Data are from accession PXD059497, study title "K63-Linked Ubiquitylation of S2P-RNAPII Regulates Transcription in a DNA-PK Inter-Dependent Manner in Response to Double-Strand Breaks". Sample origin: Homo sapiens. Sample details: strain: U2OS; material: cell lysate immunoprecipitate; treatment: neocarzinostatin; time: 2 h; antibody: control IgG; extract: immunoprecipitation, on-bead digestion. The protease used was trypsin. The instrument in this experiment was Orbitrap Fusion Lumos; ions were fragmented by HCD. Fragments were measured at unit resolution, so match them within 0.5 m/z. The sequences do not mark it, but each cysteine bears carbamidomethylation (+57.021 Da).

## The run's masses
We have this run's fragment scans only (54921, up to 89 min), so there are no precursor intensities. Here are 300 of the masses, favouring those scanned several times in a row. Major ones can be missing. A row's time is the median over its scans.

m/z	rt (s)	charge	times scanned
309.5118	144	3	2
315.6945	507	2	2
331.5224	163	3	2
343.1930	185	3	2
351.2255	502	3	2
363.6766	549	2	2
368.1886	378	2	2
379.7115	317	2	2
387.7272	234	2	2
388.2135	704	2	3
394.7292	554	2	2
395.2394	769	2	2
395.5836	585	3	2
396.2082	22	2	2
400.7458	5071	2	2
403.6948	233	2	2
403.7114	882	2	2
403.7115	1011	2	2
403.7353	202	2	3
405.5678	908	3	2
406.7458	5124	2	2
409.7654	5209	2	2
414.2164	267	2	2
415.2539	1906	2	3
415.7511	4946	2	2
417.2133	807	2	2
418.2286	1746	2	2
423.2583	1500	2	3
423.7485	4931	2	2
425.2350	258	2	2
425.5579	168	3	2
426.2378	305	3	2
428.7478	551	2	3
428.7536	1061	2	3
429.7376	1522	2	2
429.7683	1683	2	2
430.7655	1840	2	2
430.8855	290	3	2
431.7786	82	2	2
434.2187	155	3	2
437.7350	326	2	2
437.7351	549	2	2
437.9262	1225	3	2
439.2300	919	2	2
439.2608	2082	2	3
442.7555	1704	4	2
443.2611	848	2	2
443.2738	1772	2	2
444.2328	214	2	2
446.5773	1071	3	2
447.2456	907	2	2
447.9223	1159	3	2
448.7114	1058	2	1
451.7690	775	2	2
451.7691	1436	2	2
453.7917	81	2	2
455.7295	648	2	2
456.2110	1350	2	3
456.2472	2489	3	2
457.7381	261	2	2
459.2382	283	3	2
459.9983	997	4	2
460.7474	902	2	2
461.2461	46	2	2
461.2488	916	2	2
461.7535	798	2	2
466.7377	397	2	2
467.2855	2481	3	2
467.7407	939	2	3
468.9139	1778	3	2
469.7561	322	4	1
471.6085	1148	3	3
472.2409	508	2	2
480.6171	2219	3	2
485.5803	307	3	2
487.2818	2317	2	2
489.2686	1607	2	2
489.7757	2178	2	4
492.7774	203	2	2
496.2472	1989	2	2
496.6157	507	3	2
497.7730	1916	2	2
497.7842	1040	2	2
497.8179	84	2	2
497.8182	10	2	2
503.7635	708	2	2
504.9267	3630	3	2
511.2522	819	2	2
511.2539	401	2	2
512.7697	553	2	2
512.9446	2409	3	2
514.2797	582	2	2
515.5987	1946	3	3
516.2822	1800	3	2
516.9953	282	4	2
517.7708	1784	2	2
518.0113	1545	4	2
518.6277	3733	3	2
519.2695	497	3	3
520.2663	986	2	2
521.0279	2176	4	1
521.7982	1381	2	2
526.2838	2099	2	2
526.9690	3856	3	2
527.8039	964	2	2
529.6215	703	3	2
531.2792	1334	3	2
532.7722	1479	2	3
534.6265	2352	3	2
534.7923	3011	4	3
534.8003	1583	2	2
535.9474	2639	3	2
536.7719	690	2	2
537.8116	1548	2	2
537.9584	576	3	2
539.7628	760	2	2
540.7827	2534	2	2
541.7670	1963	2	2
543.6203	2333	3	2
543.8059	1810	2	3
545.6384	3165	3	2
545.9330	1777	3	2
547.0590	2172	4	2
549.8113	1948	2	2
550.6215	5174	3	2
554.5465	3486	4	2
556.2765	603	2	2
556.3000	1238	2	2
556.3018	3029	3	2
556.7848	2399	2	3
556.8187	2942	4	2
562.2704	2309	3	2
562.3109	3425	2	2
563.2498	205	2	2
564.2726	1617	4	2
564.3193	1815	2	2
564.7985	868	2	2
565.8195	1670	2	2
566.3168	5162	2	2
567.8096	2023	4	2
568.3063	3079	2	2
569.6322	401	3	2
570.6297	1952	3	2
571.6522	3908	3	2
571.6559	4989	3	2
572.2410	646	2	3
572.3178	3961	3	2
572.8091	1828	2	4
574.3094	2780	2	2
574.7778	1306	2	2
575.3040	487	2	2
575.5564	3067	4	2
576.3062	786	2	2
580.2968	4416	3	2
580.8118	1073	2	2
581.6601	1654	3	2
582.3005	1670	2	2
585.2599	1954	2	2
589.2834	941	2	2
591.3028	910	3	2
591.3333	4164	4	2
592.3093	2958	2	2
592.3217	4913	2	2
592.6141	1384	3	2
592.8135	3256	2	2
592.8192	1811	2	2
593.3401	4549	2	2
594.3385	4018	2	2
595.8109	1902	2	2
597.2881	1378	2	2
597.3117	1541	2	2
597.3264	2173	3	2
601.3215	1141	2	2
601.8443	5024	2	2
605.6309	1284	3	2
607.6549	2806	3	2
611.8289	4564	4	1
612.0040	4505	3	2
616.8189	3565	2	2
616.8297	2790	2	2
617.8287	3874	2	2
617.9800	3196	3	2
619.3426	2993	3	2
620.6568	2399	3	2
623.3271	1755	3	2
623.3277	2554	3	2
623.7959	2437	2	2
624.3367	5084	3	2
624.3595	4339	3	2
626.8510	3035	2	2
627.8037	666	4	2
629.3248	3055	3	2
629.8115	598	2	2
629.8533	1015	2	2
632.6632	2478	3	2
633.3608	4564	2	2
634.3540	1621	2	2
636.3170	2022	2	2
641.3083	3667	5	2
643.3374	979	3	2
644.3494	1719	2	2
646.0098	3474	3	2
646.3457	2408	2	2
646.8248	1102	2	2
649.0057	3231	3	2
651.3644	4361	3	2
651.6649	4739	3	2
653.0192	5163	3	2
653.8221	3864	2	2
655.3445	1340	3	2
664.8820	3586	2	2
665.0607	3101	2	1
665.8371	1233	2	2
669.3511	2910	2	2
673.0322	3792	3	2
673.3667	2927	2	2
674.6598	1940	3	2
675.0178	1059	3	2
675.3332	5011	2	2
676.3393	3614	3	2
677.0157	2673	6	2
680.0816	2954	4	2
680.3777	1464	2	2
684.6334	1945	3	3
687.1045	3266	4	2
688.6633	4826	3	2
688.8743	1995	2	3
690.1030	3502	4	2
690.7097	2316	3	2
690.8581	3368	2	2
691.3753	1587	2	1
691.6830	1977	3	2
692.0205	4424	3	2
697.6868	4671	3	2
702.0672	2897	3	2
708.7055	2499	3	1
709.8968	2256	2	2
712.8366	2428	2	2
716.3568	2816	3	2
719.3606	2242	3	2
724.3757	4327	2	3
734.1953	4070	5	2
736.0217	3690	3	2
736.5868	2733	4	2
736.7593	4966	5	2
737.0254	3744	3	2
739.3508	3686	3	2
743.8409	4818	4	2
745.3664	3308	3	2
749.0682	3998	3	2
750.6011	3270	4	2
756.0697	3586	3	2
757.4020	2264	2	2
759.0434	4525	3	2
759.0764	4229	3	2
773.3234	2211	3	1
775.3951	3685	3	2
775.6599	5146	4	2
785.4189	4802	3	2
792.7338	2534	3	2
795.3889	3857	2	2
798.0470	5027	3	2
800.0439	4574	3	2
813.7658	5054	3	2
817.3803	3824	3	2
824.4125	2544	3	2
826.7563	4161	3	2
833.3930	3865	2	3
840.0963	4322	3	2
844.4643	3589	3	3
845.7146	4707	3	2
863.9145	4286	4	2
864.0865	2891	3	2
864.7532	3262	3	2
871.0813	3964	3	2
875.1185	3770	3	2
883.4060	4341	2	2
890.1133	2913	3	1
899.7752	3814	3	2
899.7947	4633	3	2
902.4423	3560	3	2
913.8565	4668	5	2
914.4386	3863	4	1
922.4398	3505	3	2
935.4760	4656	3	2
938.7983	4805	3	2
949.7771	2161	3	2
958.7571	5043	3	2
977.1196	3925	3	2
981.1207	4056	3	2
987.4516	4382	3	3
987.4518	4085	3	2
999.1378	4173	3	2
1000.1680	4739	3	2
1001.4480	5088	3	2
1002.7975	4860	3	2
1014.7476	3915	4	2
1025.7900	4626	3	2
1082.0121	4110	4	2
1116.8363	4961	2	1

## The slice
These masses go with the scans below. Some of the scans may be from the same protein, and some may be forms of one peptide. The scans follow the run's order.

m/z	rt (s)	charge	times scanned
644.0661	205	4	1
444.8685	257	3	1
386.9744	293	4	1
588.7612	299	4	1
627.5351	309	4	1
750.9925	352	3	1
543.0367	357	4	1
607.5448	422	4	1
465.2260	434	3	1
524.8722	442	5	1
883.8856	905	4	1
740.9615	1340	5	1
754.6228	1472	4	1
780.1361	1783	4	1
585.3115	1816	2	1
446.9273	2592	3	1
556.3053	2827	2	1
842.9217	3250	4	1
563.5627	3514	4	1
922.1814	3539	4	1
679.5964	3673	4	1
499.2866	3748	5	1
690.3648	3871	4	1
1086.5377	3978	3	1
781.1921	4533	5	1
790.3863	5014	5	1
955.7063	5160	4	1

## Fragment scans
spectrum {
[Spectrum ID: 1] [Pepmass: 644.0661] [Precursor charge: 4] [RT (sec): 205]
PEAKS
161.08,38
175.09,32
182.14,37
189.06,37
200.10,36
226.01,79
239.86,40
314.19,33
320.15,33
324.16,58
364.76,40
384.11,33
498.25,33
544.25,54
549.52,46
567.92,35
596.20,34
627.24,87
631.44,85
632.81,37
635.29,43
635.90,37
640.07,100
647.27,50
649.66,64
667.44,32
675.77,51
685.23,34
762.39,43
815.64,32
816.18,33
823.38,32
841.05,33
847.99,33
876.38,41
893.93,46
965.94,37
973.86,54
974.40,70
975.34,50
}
Interpreted peaks:
y1+ +R: 175.09
y5+: 647.27
y6+ +D: 762.39
y7+ +N: 876.38
y11++: 675.77
y16++: 974.40
b2+ +QA: 200.10
b6+: 627.24
b6++: 314.19
Likeliest peptide: QATTPKPDKEKNTEENDSEKQR (0.90)

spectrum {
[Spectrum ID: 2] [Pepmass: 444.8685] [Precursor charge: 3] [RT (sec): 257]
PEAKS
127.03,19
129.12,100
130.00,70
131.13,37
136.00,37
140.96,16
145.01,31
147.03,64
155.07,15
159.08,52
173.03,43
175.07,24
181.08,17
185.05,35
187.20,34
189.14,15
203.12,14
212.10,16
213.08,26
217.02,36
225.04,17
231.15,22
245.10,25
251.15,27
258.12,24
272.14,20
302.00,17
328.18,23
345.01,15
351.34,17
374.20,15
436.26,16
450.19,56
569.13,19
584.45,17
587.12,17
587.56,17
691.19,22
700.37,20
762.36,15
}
Interpreted peaks:
y1+ +K: 147.03
y4+ +SSE: 450.19
y5+ +H: 587.12
y6+ +L: 700.37
b2+ +TG: 159.08
y1-H2O+: 129.12
y2-H2O+: 258.12
b2-H2O+: 140.96
Likeliest peptide: TGDETELHSSEK (0.90)

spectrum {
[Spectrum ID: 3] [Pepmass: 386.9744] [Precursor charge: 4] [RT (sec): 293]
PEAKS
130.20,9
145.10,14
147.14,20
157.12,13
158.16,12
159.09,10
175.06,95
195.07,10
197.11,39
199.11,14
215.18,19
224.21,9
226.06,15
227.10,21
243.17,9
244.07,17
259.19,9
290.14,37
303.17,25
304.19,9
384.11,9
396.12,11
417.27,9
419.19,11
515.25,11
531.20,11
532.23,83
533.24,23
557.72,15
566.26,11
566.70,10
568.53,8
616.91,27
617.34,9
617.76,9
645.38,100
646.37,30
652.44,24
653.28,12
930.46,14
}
Interpreted peaks:
y1+ +R: 175.06
y2+ +K: 303.17
y8++: 531.20
y9++ +A: 566.26
y10++ +T: 616.91
y11++ +A: 652.44
b5++: 243.17
b2-H2O+: 224.21
y1-H2O+ or b3++: 157.12
y6++ or b4-H2O+: 396.12
Likeliest peptide: IKATAIRTEEEKR (0.99)

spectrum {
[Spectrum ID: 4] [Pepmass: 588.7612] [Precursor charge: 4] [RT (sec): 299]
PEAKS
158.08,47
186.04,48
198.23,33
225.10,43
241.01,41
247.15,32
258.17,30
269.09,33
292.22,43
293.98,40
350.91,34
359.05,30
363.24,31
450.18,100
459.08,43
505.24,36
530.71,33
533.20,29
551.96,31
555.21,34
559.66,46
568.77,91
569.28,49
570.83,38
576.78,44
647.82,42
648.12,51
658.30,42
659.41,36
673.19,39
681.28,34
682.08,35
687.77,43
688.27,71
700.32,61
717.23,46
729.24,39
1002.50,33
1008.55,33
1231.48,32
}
Interpreted peaks:
y3+ +SEK: 363.24
y4+ +S: 450.18
y6+ +LH: 700.32
y6++: 350.91
y11+: 1231.48
y14+++ +HKT: 533.20
y17++ +DCM: 1002.50
y18+++ +G: 687.77
b2+ +YK: 292.22
Likeliest peptide: YKGDCMHKTGDETELHSSEK (0.99)

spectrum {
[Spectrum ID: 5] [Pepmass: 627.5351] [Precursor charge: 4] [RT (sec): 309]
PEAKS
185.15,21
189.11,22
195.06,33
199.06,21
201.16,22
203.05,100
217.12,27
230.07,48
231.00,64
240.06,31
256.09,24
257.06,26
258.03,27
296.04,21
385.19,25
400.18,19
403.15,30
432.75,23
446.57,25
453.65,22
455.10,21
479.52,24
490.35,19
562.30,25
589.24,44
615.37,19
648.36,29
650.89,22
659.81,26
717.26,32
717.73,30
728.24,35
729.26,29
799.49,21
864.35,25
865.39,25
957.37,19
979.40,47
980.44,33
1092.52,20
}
Interpreted peaks:
y3+ +KQK: 403.15
y5+ +NM: 648.36
y7+ +SE: 864.35
y7++: 432.75
y8+ +D: 979.40
y8++: 490.35
y9+ +I: 1092.52
b2+ +TQ: 230.07
b5+ +DNR: 615.37
b8+ +NNN: 957.37
b11++ +SQQ: 650.89
y2-H2O+: 257.06
y2-NH3+: 258.03
y3-H2O+: 385.19
y11-NH3++ or y11-H2O++: 659.81
y8+ isotope: 980.44
Likeliest peptide: TQDNRNNNSQQDIDSENMKQK (0.99)

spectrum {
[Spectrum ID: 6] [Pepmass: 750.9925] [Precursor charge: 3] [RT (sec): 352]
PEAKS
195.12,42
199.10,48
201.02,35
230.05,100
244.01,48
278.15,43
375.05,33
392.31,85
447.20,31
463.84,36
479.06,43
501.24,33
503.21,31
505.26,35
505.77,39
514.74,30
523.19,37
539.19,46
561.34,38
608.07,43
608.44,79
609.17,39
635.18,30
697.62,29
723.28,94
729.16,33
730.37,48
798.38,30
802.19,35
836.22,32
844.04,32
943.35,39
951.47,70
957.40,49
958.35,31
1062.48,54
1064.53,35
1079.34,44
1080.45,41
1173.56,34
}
Compared with scan 5, this peptide measures about 256.16 Da lighter. The peaks in common include that scan's b2+ and b8+. Moved by the same mass, divided by the ion's charge: that scan's b11++ to 523.19 (b9++ here), y5+ to 392.31 (y3+ here), y7+ to 608.44 (y5+ here), y8+ to 723.28 (y6+ here), y9+ to 836.22 (y7+ here).
Interpreted peaks:
y2+ +MK: 278.15
y3+ +N: 392.31
y5+ +SE: 608.44
y6+ +D: 723.28
y7+ +I: 836.22
y8+ +D: 951.47
y9+ +Q: 1079.34
b2+ +TQ: 230.05
b6+: 729.16
b8+ +NN: 957.40
b9++ +S: 523.19
b8+ isotope: 958.35
Likeliest peptide: TQDNRNNNSQQDIDSENMK (0.99)

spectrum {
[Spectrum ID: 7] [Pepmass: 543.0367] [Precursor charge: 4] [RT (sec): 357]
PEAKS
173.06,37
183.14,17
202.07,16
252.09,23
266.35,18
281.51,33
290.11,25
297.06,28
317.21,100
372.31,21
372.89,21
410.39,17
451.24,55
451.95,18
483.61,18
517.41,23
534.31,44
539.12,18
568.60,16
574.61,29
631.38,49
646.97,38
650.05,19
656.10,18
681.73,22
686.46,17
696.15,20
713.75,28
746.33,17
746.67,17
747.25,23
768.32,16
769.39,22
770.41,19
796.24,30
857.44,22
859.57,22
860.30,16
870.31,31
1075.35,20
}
Interpreted peaks:
y3+ +GIK: 317.21
y5+ +SI: 517.41
y6+ +N: 631.38
y7+ +D: 746.33
y8+ +L: 859.57
y15++: 796.24
y16++ +K: 860.30
b4+: 451.24
b5++ +K: 290.11
b12++: 656.10
b16++: 870.31
b2-NH3+: 183.14
b3-NH3+: 297.06
b12-H2O++: 646.97
Likeliest peptide: KANHKGSENKTDLDNSIGIK (0.99)

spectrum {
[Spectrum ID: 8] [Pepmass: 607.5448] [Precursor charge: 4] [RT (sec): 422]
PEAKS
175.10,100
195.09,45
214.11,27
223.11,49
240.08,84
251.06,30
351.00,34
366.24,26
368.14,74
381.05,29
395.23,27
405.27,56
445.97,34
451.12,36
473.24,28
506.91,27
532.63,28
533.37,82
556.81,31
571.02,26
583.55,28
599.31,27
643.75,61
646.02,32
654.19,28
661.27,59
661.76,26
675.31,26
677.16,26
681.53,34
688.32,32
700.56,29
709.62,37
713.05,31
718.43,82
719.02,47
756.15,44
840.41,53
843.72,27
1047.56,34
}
Interpreted peaks:
y1+ +R: 175.10
y3+ +TE: 405.27
y4+ +Q: 533.37
y5+ +Q: 661.27
y6++ +K: 395.23
y8+ +EE: 1047.56
y10++ +ME: 654.19
y11++ +Q: 718.43
y15+++: 643.75
y16+++ +L: 681.53
b16+++: 675.31
Likeliest peptide: EQQLLHDKQMEEEKQQTER (0.99)

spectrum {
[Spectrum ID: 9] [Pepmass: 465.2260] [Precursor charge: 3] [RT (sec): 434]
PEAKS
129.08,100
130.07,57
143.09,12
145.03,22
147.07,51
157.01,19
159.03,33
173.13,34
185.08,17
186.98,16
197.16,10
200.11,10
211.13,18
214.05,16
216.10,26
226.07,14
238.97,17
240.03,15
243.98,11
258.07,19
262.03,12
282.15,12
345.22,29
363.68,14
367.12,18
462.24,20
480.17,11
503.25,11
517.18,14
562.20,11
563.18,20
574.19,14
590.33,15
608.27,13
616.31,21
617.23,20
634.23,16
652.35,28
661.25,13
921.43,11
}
Interpreted peaks:
y1+ +K: 147.07
y4+ +GEE: 462.24
y5+ +K: 590.33
y6+ +A: 661.25
y8+ +EM: 921.43
b2+ +GS: 145.03
b4+ +LS: 345.22
b4++: 173.13
b7++ +QEM: 367.12
y1-H2O+: 129.08
b3+ or y2-H2O+: 258.07
Likeliest peptide: GSLSQEMAKGEEK (0.99)

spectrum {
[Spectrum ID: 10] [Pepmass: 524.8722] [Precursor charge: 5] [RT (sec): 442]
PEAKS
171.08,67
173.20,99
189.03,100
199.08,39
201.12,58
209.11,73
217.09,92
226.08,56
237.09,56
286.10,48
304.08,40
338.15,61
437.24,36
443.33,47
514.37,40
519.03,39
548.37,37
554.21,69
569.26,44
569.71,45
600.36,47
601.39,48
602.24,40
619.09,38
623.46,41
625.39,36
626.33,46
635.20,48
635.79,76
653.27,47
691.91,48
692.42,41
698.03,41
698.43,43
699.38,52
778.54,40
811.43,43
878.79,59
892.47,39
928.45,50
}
Interpreted peaks:
y4+: 569.26
y5+ +E: 698.43
y6+ +L: 811.43
y11++: 699.38
y14++ +DEN: 878.79
y15++ +V: 928.45
b2+ +LS: 201.12
a2+: 173.20
Likeliest peptide: LSESLHVVDENKNESKLEREHK (0.90)

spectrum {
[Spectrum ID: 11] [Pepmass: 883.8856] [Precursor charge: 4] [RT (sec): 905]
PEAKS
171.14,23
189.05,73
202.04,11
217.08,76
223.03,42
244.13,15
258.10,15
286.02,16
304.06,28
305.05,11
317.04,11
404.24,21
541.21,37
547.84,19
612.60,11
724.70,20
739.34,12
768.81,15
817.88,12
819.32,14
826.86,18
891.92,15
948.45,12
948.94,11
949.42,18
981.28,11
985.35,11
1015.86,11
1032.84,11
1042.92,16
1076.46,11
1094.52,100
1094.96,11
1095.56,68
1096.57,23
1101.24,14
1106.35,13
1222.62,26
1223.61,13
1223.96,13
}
Interpreted peaks:
y3+ +KEK: 404.24
y4+ +H: 541.21
y6+ +VV: 739.34
y9+ +PEE: 1094.52
y9++: 547.84
y10+ +K: 1222.62
y13++ +SNL: 768.81
y15++ +MD: 891.92
y16++ +N: 949.42
y18++ +ST: 1042.92
y21++ +DMD: 1223.96
b2+ +SE: 217.08
b3+ +S: 304.06
b12++: 724.70
y2-H2O+: 258.10
b3-H2O+: 286.02
b18-H2O++: 1032.84
a2+: 189.05
Likeliest peptide: SESYSEDKCDMDSTNMDSNLKPEEVVHKEK picked at isotope +1 (0.90)

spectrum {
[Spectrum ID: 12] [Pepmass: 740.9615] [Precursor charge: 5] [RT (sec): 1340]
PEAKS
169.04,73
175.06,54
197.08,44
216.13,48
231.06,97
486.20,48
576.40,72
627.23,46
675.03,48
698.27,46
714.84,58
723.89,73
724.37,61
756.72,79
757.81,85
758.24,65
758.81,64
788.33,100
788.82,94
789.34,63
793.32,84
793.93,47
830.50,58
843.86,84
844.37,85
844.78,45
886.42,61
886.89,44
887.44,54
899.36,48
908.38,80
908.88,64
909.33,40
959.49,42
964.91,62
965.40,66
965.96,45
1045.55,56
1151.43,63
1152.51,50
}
Interpreted peaks:
y1+ +R: 175.06
y4+ +SSH: 486.20
y9+: 1045.55
y17++: 908.38
y18++ +L: 965.40
b2+ +SK: 216.13
b13++: 723.89
Likeliest peptide: SKVEDKPFEETGVEPVLETASSSAHSTQKDSSHR picked at isotope +1 (0.90)

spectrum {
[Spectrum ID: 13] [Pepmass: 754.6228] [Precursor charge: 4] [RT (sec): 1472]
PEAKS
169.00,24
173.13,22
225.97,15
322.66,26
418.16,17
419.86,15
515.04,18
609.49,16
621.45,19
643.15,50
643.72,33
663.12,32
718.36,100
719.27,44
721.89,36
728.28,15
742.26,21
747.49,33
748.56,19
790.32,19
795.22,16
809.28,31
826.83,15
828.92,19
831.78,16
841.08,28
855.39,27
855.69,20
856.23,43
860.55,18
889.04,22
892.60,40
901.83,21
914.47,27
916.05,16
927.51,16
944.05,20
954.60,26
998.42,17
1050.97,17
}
Interpreted peaks:
y5+: 621.45
y6+ +P: 718.36
y8+ +PV: 914.47
b5+: 643.15
b7+ +LV: 855.39
b8+ +V: 954.60
b14++: 809.28
b18++: 1050.97
y6+ isotope: 719.27
Likeliest peptide: RNNEELVVSASCKEPEQEPVPAQFQK picked at isotope +2 (0.80)

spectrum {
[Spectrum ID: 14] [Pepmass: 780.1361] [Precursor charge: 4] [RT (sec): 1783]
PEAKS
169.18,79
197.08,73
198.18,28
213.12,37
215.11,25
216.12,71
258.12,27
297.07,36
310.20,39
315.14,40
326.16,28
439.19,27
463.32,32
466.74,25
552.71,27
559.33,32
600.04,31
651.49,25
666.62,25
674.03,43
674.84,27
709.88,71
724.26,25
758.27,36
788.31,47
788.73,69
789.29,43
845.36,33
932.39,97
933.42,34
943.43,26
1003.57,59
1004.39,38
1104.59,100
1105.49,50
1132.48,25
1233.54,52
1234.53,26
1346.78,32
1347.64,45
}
Interpreted peaks:
y4+: 463.32
y5+ +H: 600.04
y7+ +SA: 758.27
y8+ +S: 845.36
y9+ +S: 932.39
y10+ +A: 1003.57
y11+ +T: 1104.59
y12+ +E: 1233.54
y13+ +L: 1346.78
b2+ +SK: 216.12
b3+ +V: 315.14
b5+ +ED: 559.33
b12+: 1347.64
b14++ +VE: 788.73
b17++ +PVL: 943.43
y2-NH3+: 258.12
y9++ or b8++: 466.74
b13++ or y21-NH3+++: 724.26
y9+ isotope: 933.42
y10+ isotope: 1004.39
y11+ isotope: 1105.49
y12+ isotope: 1234.53
Likeliest peptide: SKVEDKPFEETGVEPVLETASSSAHSTQK (0.99)

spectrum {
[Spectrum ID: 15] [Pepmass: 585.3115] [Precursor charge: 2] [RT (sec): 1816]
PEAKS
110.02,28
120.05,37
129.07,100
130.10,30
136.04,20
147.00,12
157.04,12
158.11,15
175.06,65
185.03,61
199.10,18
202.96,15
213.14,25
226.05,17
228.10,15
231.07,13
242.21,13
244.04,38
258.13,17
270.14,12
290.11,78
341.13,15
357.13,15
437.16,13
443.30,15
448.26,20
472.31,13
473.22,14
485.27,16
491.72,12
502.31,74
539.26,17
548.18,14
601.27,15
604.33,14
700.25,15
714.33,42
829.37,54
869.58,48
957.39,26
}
Interpreted peaks:
y1+ +R: 175.06
y2+ +D: 290.11
y4+ +PD: 502.31
y5+ +V: 601.27
y6+ +L: 714.33
y7+ +D: 829.37
y8+ +Q: 957.39
b2+ +VL: 213.14
b3+ +Q: 341.13
y1-H2O+: 157.04
y1-NH3+: 158.11
a2+: 185.03
Likeliest peptide: VLQDLVPDDR (0.99)

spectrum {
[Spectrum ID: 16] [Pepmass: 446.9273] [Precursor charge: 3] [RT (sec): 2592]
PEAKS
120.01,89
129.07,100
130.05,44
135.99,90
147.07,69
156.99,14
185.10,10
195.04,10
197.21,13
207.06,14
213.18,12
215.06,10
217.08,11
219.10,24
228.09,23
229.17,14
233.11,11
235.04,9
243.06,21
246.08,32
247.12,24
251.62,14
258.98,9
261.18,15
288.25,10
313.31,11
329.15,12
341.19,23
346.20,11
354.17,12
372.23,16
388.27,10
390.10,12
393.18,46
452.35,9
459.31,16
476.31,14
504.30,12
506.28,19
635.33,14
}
Interpreted peaks:
y1+ +K: 147.07
y2+ +V: 246.08
y3+ +F: 393.18
y3++: 197.21
y4+ +I: 506.28
y5+ +E: 635.33
b2+ +VK: 228.09
b3+ +I: 341.19
b5++ +AY: 288.25
y1-H2O+: 129.07
immonium F: 120.01
immonium Y: 135.99
Likeliest peptide: VKIAYEEIFVK (0.99)

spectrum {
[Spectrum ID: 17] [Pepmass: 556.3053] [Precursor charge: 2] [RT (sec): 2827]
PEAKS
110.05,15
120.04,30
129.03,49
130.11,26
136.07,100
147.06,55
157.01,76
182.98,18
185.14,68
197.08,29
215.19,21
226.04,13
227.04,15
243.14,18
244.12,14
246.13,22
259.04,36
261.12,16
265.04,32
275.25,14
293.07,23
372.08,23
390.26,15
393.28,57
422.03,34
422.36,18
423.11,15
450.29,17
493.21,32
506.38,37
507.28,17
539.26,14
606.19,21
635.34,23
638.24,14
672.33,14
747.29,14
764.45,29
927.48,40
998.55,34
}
Compared with scan 16, the neutral mass is about 227.16 Da lighter. The peaks in common include that scan's y1+, y2+, y3+, y4+ and y5+.
Interpreted peaks:
y1+ +K: 147.06
y2+ +V: 246.13
y3+ +F: 393.28
y4+ +I: 506.38
y5+ +E: 635.34
y6+ +E: 764.45
y7+ +Y: 927.48
y8+ +A: 998.55
b2+ +IA: 185.14
b5+ +YEE: 606.19
y1-H2O+: 129.03
a2+: 157.01
immonium F: 120.04
immonium Y: 136.07
Likeliest peptide: IAYEEIFVK (0.99)

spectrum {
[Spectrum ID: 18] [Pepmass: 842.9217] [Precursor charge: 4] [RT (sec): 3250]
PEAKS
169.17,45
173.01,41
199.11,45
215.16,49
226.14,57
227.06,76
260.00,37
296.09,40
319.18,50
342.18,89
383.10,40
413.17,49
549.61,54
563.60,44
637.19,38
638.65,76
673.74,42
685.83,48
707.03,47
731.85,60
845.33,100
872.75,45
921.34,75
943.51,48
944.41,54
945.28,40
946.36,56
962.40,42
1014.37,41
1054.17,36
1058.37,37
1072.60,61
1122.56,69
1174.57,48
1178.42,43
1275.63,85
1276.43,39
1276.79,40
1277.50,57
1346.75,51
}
Interpreted peaks:
y7+: 921.34
y9+ +EK: 1178.42
y10+ +P: 1275.63
y11+ +A: 1346.75
y16++: 944.41
y19++ +ELL: 1122.56
b2+ or b4++: 260.00
y14+++ or b10++: 563.60
Likeliest peptide: MKEEQVQGPVELLSIPEDAPEKDWTSREK (0.90)

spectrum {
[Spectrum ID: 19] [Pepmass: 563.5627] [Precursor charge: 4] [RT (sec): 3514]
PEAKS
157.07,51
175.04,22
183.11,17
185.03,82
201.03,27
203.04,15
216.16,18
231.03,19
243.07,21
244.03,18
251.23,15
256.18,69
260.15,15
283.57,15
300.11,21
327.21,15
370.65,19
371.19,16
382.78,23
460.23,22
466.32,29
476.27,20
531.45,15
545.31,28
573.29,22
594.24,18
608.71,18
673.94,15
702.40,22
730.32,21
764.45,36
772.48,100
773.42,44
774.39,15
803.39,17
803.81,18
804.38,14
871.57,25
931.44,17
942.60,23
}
Interpreted peaks:
y2+ +LK: 260.15
y4+ +EA: 460.23
y5+ +I: 573.29
y6+ +E: 702.40
y7+ +T: 803.39
y8+ +K: 931.44
y13++: 764.45
b2+ +SK: 216.16
b4+ +HL: 466.32
b5+ +Q: 594.24
Likeliest peptide: SKHLQEQLNELKTEIEALK (0.99)

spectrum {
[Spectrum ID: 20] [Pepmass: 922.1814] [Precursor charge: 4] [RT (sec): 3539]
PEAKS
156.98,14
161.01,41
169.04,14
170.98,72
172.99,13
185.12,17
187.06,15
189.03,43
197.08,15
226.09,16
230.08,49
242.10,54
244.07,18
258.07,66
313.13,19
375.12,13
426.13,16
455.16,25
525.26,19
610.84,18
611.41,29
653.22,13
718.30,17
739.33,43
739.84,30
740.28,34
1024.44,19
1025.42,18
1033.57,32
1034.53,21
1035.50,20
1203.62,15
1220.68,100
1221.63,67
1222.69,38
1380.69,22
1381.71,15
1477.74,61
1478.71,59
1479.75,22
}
Interpreted peaks:
y4+: 525.26
y5+ +K: 653.22
y8+ +EEI: 1024.44
y10+ +PV: 1220.68
y10++: 610.84
y11+ +C: 1380.69
y12+ +P: 1477.74
y12++: 739.33
b2+ +ST: 189.03
b4+ +AD: 375.12
y10-NH3+: 1203.62
b2-H2O+: 170.98
b3-H2O+: 242.10
a2+: 161.01
y10+ isotope: 1221.63
y11+ isotope: 1381.71
y12+ isotope: 1478.71
Likeliest peptide: STADSGGEGLETAPKSEEFSDLPCPVEEIKNYTK (0.90)

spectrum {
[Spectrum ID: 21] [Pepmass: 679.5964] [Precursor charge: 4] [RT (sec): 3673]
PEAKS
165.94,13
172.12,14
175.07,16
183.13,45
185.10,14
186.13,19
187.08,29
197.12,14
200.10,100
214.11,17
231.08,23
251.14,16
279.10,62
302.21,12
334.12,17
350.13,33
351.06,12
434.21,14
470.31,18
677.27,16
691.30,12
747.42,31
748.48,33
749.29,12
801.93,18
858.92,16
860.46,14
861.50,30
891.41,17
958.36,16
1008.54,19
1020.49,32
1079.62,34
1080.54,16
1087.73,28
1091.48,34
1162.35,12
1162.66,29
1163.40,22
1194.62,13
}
Interpreted peaks:
y1+ +R: 175.07
y3+ +MQ: 434.21
y5+ +QE: 691.30
y7+ +AE: 891.41
y8+ +E: 1020.49
y9+ +A: 1091.48
y10+ +A: 1162.66
y15++: 858.92
y17++ +AK: 958.36
b2+ +AQ: 200.10
b2-NH3+: 183.13
a2+: 172.12
y14++ or y21+++: 801.93
Likeliest peptide: AQITEEEAKLLAQKAAEAEQEMQR (0.90)

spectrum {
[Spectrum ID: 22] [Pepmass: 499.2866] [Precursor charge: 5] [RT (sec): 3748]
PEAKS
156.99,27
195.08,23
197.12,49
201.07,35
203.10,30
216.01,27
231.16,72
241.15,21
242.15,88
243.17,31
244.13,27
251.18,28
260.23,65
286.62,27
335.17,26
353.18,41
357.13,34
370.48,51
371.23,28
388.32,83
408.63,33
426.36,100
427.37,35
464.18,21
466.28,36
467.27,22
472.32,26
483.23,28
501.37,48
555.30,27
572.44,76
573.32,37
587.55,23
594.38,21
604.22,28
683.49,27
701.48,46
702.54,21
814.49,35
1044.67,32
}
Against scan 19, the neutral mass is about 241.17 Da heavier. Shared peaks include scan 19's b2+, b4+, b5+ and y2+. Moved by the same mass: scan 19's y4+ to 701.48 (y6+ here), y5+ to 814.49 (y7+ here), y7+ to 1044.67 (y9+ here).
Interpreted peaks:
y2+ +LK: 260.23
y3+ +K: 388.32
y4+ +L: 501.37
y4++: 251.18
y5+ +A: 572.44
y6+ +E: 701.48
y7+ +I: 814.49
y9+ +TE: 1044.67
b2+ +SK: 216.01
b3+ +H: 353.18
b4+ +L: 466.28
b5+ +Q: 594.38
b7++ +EQ: 426.36
b10++ +LNE: 604.22
y6-H2O+: 683.49
b3-H2O+: 335.17
y8++ or y12+++: 472.32
y5+ isotope: 573.32
y6+ isotope: 702.54
Likeliest peptide: SKHLQEQLNELKTEIEALKLK (0.99)

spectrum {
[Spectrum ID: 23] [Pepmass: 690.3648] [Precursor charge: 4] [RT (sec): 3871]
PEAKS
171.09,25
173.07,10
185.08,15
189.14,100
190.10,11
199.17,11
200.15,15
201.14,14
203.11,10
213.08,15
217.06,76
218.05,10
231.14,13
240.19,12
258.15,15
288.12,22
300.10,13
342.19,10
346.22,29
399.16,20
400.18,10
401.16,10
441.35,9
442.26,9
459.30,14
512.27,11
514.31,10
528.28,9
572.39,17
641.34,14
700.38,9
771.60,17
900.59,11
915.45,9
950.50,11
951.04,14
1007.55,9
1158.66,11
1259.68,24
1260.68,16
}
Interpreted peaks:
y3+ +AQK: 346.22
y4+ +L: 459.30
y5+ +L: 572.39
y6+ +K: 700.38
y7+ +A: 771.60
y8+ +E: 900.59
y10+ +EE: 1158.66
y11+ +T: 1259.68
y16++: 915.45
y17++ +A: 950.50
y18++ +L: 1007.55
b2+ +SE: 217.06
y2-NH3+: 258.15
y4-H2O+: 441.35
b2-H2O+: 199.17
a2+: 189.14
y11+ isotope: 1260.68
Likeliest peptide: SEETADLLAEKAQITEEEAKLLAQK (0.99)

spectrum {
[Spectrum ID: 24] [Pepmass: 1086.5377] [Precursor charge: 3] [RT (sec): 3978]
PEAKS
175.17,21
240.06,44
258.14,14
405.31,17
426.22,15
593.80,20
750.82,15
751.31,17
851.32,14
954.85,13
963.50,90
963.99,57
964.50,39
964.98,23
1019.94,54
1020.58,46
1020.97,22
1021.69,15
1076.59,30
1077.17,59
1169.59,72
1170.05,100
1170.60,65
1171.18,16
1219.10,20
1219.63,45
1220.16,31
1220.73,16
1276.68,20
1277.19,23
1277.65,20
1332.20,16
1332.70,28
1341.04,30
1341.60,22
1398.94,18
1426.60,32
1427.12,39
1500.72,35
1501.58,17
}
Interpreted peaks:
y1+ +R: 175.17
y11++: 593.80
y13++ +WQ[Deamidated]: 751.31
y15++ +AE: 851.32
y17++ +PQ: 963.99
y18++ +L: 1020.58
y19++ +I: 1077.17
y20++ +W: 1170.05
y21++ +V: 1219.63
y22++ +D: 1277.19
y23++ +Q: 1341.04
y24++ +D: 1398.94
y25++ +G: 1427.12
y26++ +F: 1500.72
b2+ +EK: 258.14
b3+ +F: 405.31
y23-H2O++: 1332.20
b2-H2O+: 240.06
Likeliest peptide: EKFGDQDVWILPQAEWQ[Deamidated]PGETLRGTAER (0.45); else EKFGDQ[Deamidated]DVWILPQAEWQPGETLRGTAER (0.30); else EKFGDQDVWILPQAEWQPGETLRGTAER picked at isotope +1 (0.15)

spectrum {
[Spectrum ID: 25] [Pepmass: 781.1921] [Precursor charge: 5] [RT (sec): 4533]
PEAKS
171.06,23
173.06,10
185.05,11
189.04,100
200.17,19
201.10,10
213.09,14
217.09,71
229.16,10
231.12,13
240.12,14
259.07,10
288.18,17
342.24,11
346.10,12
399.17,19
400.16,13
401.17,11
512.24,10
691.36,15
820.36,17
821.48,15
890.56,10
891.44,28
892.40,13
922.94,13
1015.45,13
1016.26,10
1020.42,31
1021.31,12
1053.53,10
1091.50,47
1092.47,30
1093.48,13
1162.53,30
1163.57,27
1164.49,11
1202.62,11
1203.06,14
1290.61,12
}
Compared with scan 21, this peptide measures about 1186.57 Da heavier. The peaks in common include scan 21's y5+, y7+, y8+, y9+ and y10+.
Interpreted peaks:
y5+: 691.36
y6+ +E: 820.36
y7+ +A: 891.44
y8+ +E: 1020.42
y9+ +A: 1091.50
y10+ +A: 1162.53
y11+ +K: 1290.61
y27+++: 1015.45
b2+ +SE: 217.09
b3+ +E: 346.10
a2+: 189.04
y7+ isotope: 892.40
y8+ isotope: 1021.31
y9+ isotope: 1092.47
y10+ isotope: 1163.57
Likeliest peptide: SEETADLLAEKAQITEEEAKLLAQKAAEAEQEMQR (0.90)

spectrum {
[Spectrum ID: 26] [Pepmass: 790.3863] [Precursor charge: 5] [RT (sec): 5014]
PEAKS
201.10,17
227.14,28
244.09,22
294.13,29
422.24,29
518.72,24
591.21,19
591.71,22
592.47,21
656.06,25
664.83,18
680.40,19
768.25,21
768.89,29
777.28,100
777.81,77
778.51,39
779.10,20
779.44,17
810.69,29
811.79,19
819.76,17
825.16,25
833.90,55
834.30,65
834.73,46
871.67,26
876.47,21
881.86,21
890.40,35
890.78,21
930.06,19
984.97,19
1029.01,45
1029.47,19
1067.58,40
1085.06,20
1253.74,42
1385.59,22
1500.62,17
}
Interpreted peaks:
y2+ +FK: 294.13
y3+ +Q: 422.24
y8+: 1067.58
y9+ +W: 1253.74
y13++: 871.67
y17++: 1085.06
b10++: 591.71
b11++ +E: 656.06
b13++ +QD: 777.28
b14++ +I: 834.30
b15++ +L: 890.40
Likeliest peptide: KKADLHDEEDEQDILLAQDLEDMWEQKFLQFK (0.90)

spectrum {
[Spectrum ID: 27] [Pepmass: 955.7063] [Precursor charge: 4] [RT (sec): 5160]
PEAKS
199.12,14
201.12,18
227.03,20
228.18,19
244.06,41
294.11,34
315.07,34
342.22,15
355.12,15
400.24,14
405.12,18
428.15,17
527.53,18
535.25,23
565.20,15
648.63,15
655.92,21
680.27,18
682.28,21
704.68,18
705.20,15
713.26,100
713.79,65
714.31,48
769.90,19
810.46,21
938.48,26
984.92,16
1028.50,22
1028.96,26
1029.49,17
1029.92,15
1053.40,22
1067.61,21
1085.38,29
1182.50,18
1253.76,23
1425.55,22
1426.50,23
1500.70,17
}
Against scan 26, the neutral mass is about 128.10 Da lighter. Shared peaks include scan 26's y2+, y8+, y9+ and y17++. Moved by the same mass, divided by the ion's charge: that scan's b13++ to 713.26 (b12++ here), b14++ to 769.90 (b13++ here).
Interpreted peaks:
y2+ +FK: 294.11
y4+ +LQ: 535.25
y5+ +F: 682.28
y6+ +K: 810.46
y7+ +Q: 938.48
y8+ +E: 1067.61
y9+ +W: 1253.76
y16++: 1028.96
y17++ +L: 1085.38
b3+ +KAD: 315.07
b4+ +L: 428.15
b5+ +H: 565.20
b6+ +D: 680.27
b9+ +EED: 1053.40
b10+ +E: 1182.50
b11++ +Q: 655.92
b12+ +D: 1425.55
b12++: 713.26
b13++ +I: 769.90
a4+: 400.24
y3-NH3+ or b7++: 405.12
b12+ isotope: 1426.50
Likeliest peptide: KADLHDEEDEQDILLAQDLEDMWEQKFLQFK (0.99)

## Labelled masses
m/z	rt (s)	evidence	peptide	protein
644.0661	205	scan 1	QATTPKPDKEKNTEENDSEKQR	BOD1L1
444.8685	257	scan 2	TGDETELHSSEK	BOD1L1
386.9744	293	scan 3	IKATAIRTEEEKR	NF2
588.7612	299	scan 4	YKGDCMHKTGDETELHSSEK	BOD1L1
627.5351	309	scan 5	TQDNRNNNSQQDIDSENMKQK	BOD1L1
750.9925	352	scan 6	TQDNRNNNSQQDIDSENMK	BOD1L1
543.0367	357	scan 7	KANHKGSENKTDLDNSIGIK	ESF1
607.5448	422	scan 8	EQQLLHDKQMEEEKQQTER	PNISR
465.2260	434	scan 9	GSLSQEMAKGEEK	BOD1L1
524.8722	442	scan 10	LSESLHVVDENKNESKLEREHK	BOD1L1
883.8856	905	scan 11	SESYSEDKCDMDSTNMDSNLKPEEVVHKEK picked at isotope +1	BOD1L1
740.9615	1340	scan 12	SKVEDKPFEETGVEPVLETASSSAHSTQKDSSHR picked at isotope +1	BOD1L1
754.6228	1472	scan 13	RNNEELVVSASCKEPEQEPVPAQFQK picked at isotope +2 (uncertain)	ZNF512, if the peptide is right
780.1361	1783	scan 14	SKVEDKPFEETGVEPVLETASSSAHSTQK	BOD1L1
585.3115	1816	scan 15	VLQDLVPDDR	ZNF512
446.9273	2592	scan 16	VKIAYEEIFVK	TFPI
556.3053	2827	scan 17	IAYEEIFVK	TFPI
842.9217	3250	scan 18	MKEEQVQGPVELLSIPEDAPEKDWTSREK	ESF1
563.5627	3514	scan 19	SKHLQEQLNELKTEIEALK	NF2
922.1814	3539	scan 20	STADSGGEGLETAPKSEEFSDLPCPVEEIKNYTK	BOD1L1
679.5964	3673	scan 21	AQITEEEAKLLAQKAAEAEQEMQR	NF2
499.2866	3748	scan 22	SKHLQEQLNELKTEIEALKLK	NF2
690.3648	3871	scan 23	SEETADLLAEKAQITEEEAKLLAQK	NF2
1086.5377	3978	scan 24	EKFGDQDVWILPQAEWQ[Deamidated]PGETLRGTAER (modification uncertain)	MRPL46
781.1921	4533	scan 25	SEETADLLAEKAQITEEEAKLLAQKAAEAEQEMQR	NF2
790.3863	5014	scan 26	KKADLHDEEDEQDILLAQDLEDMWEQKFLQFK	MRPL46
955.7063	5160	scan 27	KADLHDEEDEQDILLAQDLEDMWEQKFLQFK	MRPL46

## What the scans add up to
- Scans 1, 2, 4, 5, 6, 9, 10, 11, 12, 14 and 20: 11 peptides of Biorientation of chromosomes in cell division protein 1-like 1 (BOD1L1, Q8NFC6). These scans cover residues 262-295, 634-655, 745-764, 868-897, 935-956, 958-991, 1076-1088 and 1137-1157 of its 3051 residues.
- Scans 3, 19, 21, 22, 23 and 25: 6 peptides of Merlin (NF2, P35240). These scans cover residues 377-424 and 532-552 of its 595 residues.
- Scans 7 and 18: 2 peptides of ESF1 homolog (ESF1, Q9H501). These scans cover residues 119-138 and 394-422 of its 851 residues.
- Scans 16 and 17: 2 peptides of Tissue factor pathway inhibitor (TFPI, P10646). These scans cover residues 292-302 of its 304 residues.
- Scans 24, 26 and 27: 3 peptides of Large ribosomal subunit protein mL46 (MRPL46, Q9H2W6). These scans cover residues 101-132 and 163-190 of its 279 residues.